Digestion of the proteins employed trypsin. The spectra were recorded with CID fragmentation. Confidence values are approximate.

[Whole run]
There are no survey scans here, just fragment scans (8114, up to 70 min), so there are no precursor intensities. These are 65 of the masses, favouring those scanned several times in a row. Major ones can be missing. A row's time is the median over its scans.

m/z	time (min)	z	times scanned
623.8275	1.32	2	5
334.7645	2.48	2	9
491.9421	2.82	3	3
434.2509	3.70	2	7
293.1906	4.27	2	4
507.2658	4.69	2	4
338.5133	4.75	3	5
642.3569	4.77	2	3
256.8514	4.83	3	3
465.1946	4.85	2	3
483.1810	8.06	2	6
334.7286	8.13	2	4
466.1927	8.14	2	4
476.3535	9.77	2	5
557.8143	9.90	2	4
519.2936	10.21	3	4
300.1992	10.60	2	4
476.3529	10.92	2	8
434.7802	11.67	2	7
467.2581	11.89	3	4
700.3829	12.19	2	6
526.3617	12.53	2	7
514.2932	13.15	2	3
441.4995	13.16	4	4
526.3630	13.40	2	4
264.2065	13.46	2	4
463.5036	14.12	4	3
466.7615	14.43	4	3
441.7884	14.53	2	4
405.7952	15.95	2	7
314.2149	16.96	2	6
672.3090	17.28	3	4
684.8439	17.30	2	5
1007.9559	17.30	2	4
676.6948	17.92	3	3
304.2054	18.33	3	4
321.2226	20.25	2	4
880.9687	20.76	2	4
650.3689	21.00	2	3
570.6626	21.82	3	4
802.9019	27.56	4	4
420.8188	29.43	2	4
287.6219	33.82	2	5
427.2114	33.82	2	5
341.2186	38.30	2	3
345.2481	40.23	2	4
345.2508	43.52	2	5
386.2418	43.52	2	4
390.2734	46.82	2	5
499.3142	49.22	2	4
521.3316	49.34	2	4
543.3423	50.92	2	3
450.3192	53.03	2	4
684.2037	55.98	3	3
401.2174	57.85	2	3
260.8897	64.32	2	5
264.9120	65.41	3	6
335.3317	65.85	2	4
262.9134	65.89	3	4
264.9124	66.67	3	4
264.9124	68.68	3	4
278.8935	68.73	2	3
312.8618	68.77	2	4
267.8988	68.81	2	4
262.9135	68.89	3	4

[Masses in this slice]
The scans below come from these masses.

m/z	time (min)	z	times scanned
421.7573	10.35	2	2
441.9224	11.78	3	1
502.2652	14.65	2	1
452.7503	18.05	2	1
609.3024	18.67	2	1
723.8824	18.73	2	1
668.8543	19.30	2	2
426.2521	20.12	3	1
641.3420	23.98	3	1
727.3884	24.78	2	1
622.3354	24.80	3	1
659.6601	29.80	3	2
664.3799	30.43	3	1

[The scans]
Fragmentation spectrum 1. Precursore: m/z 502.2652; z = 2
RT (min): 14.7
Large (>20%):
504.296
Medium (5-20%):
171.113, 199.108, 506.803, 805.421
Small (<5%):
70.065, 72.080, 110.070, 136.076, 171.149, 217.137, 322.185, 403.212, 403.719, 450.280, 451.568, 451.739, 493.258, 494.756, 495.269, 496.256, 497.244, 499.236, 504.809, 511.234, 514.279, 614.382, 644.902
Possible sequences:
1) TPPLTGDFR - 50%
Ion assignments:
ion	m/z
imm P	70.07
a(2)	171.11
b(2)	199.11
y(2)	322.19
y(7)^2	403.21
y(8)^2	451.74
parent-H2O^2	493.26
y(7)	805.42

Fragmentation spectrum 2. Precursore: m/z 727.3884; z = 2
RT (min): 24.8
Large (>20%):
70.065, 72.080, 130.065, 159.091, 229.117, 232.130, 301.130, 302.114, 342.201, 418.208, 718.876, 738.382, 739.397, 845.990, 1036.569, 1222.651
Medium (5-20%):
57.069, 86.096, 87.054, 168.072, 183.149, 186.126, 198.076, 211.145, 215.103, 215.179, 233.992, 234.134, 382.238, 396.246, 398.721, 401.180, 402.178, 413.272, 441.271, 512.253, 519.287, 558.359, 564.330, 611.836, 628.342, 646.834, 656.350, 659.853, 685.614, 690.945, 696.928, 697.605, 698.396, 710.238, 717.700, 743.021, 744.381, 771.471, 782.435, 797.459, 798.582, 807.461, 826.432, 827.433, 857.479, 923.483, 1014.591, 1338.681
Possible sequences:
1) IPASELQSPIWNV - 99%
Ion assignments:
ion	m/z
imm P	70.07
imm V	72.08
imm L/I	86.10
imm N	87.05
imm W	159.09
a(2)	183.15
b(2)	211.15
y(2)-NH3	215.10
y(2)	232.13
WN internal	301.13
y(3)-NH3	401.18
y(3)	418.21
y(5)	628.34
parent-NH3^2	718.88
b(7)	739.40
b(8)	826.43
b(9)	923.48
b(10)	1036.57
b(11)	1222.65

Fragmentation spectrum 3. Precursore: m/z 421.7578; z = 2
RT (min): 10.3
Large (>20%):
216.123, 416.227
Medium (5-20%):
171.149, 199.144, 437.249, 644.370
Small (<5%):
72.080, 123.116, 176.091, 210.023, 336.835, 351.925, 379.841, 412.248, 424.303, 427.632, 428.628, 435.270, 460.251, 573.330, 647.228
Possible sequences:
1) VVALTSPR - 80%
Ion assignments:
ion	m/z
imm V	72.08
a(2)	171.15
b(2)	199.14
y(4)	460.25
y(5)	573.33
y(6)	644.37

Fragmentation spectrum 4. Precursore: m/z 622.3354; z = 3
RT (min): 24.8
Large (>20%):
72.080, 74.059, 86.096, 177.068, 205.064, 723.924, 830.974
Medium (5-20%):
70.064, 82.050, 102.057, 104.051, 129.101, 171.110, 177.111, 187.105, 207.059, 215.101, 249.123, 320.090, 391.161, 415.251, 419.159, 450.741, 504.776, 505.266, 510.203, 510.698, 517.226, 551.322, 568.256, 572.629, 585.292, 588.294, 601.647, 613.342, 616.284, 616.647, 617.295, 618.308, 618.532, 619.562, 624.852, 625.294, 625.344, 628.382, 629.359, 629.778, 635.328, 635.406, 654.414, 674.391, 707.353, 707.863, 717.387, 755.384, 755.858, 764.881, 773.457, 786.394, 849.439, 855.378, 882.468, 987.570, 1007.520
Possible sequences:
1) TCDVVVKLPDMILYQK - 99%
Ion assignments:
ion	m/z
imm P	70.06
imm V	72.08
y(1)^2	74.06
imm L/I	86.10
imm M	104.05
y(1)-H2O	129.10
a(2)	177.07
b(2)	205.06
DV internal	215.10
b(3)	320.09
a(4)	391.16
b(4)	419.16
y(4)	551.32
b(6)	617.30
y(10)^2	624.85
y(11)^2	674.39
y(12)^2	723.92
y(13)^2	773.46
y(14)^2	830.97
y(15)^2	882.47
y(8)	1007.52

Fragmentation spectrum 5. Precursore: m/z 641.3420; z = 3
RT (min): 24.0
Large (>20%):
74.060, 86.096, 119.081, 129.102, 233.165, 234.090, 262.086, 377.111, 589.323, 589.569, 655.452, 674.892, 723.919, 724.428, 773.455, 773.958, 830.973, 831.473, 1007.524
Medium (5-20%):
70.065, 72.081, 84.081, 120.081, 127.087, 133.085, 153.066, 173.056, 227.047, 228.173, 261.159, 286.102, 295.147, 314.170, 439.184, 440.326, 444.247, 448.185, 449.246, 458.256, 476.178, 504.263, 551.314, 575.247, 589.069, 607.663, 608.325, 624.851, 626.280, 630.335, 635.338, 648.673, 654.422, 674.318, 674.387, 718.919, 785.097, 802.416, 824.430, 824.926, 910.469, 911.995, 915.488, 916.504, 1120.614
Compared with scan 4, this peptide measures about 57.02 Da heavier. Recurring here: scan 4's y(1)^2, y(4), y(8), y(10)^2, y(11)^2, y(12)^2, y(13)^2 and y(14)^2. Moved by the same mass: scan 4's b(2) to 262.09, b(3) to 377.11, b(4) to 476.18, b(6) to 674.32.
Possible sequences:
1) TC[Carbamidomethyl]DVVVKLPDMILYQK - 99%
Ion assignments:
ion	m/z
imm P	70.07
imm V	72.08
y(1)^2	74.06
imm K-NH3	84.08
imm L/I	86.10
y(1)-H2O	129.10
a(2)	234.09
b(2)	262.09
DVV internal	314.17
b(3)	377.11
a(4)	448.19
b(8)-H2O^2	449.25
b(8)^2	458.26
b(4)	476.18
y(8)^2	504.26
y(4)	551.31
b(5)	575.25
y(10)^2	624.85
parent-H2O^3	635.34
b(6)	674.32
y(11)^2	674.39
y(11)^2 M+1	674.89
y(12)^2	723.92
y(13)^2	773.46
y(13)^2 M+1	773.96
b(7)	802.42
b(14)^2	824.43
b(14)^2 M+1	824.93
y(14)^2	830.97
y(14)^2 M+1	831.47
y(7)	910.47
b(8)	915.49
y(8)	1007.52
y(9)	1120.61

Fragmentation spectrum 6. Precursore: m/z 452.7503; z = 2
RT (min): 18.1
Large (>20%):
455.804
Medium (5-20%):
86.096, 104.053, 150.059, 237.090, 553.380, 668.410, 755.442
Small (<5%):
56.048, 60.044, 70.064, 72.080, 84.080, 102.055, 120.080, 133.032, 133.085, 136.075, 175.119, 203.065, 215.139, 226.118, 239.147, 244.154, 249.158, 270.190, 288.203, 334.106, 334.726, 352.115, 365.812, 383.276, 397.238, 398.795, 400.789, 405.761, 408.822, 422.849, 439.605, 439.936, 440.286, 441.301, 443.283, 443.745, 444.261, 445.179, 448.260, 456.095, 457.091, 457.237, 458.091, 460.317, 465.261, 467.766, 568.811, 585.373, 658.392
Possible sequences:
1) RILGIDSM - 95%
Ion assignments:
ion	m/z
imm S	60.04
imm L/I	86.10
imm M	104.05
y(1)	150.06
y(2)	237.09
b(2)	270.19
y(3)-H2O	334.11
y(3)	352.12
b(3)	383.28
parent-H2O^2	443.75
b(5)	553.38
b(6)	668.41
b(7)	755.44

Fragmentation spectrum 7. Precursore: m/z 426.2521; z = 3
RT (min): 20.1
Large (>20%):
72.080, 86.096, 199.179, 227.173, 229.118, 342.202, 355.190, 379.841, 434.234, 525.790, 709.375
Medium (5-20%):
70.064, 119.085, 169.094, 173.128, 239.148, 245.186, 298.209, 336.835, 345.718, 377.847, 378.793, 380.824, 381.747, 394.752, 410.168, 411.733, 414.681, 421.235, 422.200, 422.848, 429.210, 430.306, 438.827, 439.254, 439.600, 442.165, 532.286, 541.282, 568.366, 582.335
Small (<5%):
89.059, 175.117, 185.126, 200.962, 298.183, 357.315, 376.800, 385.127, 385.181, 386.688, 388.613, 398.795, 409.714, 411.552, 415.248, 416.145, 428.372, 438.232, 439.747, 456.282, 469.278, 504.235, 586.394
Possible sequences:
1) LLDLLPAAASHR - 99%
Ion assignments:
ion	m/z
imm P	70.06
imm L/I	86.10
y(1)	175.12
a(2)	199.18
b(2)	227.17
LD internal	229.12
b(3)	342.20
y(7)^2	355.19
y(8)^2	411.73
DLLP internal	439.25
y(10)^2	525.79
y(5)	541.28
b(5)	568.37
y(11)^2	582.34
y(7)	709.38

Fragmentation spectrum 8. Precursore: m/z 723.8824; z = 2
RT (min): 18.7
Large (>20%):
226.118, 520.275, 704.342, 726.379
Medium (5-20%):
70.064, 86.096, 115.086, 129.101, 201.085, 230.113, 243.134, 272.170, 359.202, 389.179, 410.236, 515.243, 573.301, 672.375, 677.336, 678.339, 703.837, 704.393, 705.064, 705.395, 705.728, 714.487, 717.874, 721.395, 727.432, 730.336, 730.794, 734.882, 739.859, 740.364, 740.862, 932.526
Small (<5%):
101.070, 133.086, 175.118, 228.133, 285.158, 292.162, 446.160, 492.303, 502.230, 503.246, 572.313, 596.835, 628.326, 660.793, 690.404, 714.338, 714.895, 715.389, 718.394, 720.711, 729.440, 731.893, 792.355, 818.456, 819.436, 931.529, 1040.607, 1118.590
Possible sequences:
1) VGATGEIFVVN[Deamidated]SPR - 90%
Ion assignments:
ion	m/z
imm P	70.06
imm L/I	86.10
a(2)	129.10
y(1)	175.12
b(3)	228.13
y(2)	272.17
y(3)	359.20
b(6)	515.24
y(5)	573.30
b(7)	628.33
y(6)	672.38
y(7)	819.44
y(8)	932.53
y(10)	1118.59

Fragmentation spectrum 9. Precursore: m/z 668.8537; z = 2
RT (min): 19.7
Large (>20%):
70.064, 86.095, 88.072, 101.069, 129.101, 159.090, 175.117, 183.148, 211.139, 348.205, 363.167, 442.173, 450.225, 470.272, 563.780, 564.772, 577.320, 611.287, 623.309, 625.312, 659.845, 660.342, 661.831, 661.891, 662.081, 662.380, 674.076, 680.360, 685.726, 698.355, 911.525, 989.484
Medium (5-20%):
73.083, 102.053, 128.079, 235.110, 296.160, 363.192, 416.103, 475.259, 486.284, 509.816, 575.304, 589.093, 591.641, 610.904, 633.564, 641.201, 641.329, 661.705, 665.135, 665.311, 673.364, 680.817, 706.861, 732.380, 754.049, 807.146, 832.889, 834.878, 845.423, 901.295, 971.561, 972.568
Possible sequences:
1) PIHDLADEAISR - 30%
Ion assignments:
ion	m/z
imm P	70.06
imm L/I	86.10
imm E	102.05
y(1)	175.12
a(2)	183.15
b(2)	211.14
b(3)	348.21
y(10)^2	563.78
y(5)	575.30
parent-H2O^2	659.85
parent-NH3^2	660.34
y(9)	989.48

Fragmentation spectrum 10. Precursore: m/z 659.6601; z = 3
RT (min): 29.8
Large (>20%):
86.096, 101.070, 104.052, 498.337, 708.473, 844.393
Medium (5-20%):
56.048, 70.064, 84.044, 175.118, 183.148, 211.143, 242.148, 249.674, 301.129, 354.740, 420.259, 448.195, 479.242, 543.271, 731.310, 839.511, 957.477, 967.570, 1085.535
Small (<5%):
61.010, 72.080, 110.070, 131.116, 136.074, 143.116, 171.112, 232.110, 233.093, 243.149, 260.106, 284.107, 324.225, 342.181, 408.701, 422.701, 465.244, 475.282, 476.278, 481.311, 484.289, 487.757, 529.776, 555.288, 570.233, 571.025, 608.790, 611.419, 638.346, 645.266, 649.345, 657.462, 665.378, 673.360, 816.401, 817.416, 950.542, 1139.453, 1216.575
Possible sequences: none found

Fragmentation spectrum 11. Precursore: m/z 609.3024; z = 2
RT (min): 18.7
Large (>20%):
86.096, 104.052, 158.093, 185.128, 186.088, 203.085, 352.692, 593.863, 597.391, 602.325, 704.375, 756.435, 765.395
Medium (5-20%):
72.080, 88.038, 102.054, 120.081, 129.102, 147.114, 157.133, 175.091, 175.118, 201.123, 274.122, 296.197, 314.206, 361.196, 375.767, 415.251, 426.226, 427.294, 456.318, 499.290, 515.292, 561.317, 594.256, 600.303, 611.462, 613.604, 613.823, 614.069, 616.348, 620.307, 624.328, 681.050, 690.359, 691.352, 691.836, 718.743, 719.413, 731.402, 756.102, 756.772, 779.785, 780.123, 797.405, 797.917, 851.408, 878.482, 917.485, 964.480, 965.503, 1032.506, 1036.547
Possible sequences:
1) NADNLESIWR - 85%
Ion assignments:
ion	m/z
imm L/I	86.10
imm D	88.04
imm E	102.05
a(2)	158.09
y(1)	175.12
b(2)	186.09
y(2)	361.20
y(4)	561.32
parent-H2O^2	600.30
y(5)	690.36
y(7)	917.49
y(8)	1032.51

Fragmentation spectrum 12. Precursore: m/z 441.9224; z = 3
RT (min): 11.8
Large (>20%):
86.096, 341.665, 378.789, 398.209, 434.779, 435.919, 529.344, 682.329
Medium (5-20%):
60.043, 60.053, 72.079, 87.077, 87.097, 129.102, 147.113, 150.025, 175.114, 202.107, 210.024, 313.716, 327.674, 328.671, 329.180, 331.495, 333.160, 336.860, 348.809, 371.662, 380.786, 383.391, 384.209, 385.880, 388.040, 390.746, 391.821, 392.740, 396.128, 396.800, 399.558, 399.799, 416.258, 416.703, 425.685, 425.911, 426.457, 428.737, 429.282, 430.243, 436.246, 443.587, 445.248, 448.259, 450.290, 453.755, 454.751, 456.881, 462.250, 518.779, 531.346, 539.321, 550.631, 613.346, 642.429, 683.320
Possible sequences:
1) VSRSDHLLQIR - 95%
Ion assignments:
ion	m/z
imm V	72.08
imm L/I	86.10
b(6)^2	341.67
b(7)^2	398.21
y(3)	416.26
b(4)	430.24
parent-H2O^3	435.92
parent-NH3^3	436.25
b(8)^2	454.75
b(9)^2	518.78
y(4)	529.34
y(5)	642.43
b(6)	682.33

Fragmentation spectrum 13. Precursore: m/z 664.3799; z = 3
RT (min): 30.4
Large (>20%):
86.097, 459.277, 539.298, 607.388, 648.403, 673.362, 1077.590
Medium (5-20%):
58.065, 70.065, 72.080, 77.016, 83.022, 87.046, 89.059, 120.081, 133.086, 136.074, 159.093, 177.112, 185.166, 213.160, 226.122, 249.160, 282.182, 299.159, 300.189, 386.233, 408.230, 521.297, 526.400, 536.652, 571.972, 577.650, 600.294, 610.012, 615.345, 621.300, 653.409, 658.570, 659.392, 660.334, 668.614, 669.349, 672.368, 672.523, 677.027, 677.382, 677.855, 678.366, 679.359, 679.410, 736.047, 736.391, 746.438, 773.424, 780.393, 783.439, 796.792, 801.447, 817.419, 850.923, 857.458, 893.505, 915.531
Possible sequences:
1) VSLPAGIYIPSFGALTGSLK - 90%
Ion assignments:
ion	m/z
imm P	70.07
imm V	72.08
imm L/I	86.10
imm F	120.08
imm Y	136.07
b(3)-H2O	282.18
b(3)	300.19
y(11)^2	539.30
PAGIYI internal	615.35
y(8)	746.44
b(8)-H2O	783.44
b(8)	801.45
y(9)	893.51
y(11)	1077.59

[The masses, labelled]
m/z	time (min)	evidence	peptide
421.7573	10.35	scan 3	VVALTSPR (uncertain)
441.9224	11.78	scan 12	VSRSDHLLQIR
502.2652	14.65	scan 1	TPPLTGDFR (only a guess)
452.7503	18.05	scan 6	RILGIDSM
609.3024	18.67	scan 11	NADNLESIWR
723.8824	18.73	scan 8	VGATGEIFVVN[Deamidated]SPR
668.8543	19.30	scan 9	PIHDLADEAISR (only a guess)
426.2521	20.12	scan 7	LLDLLPAAASHR
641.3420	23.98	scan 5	TC[Carbamidomethyl]DVVVKLPDMILYQK
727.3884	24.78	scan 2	IPASELQSPIWNV
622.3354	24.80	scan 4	TCDVVVKLPDMILYQK
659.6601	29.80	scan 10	no label
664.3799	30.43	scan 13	VSLPAGIYIPSFGALTGSLK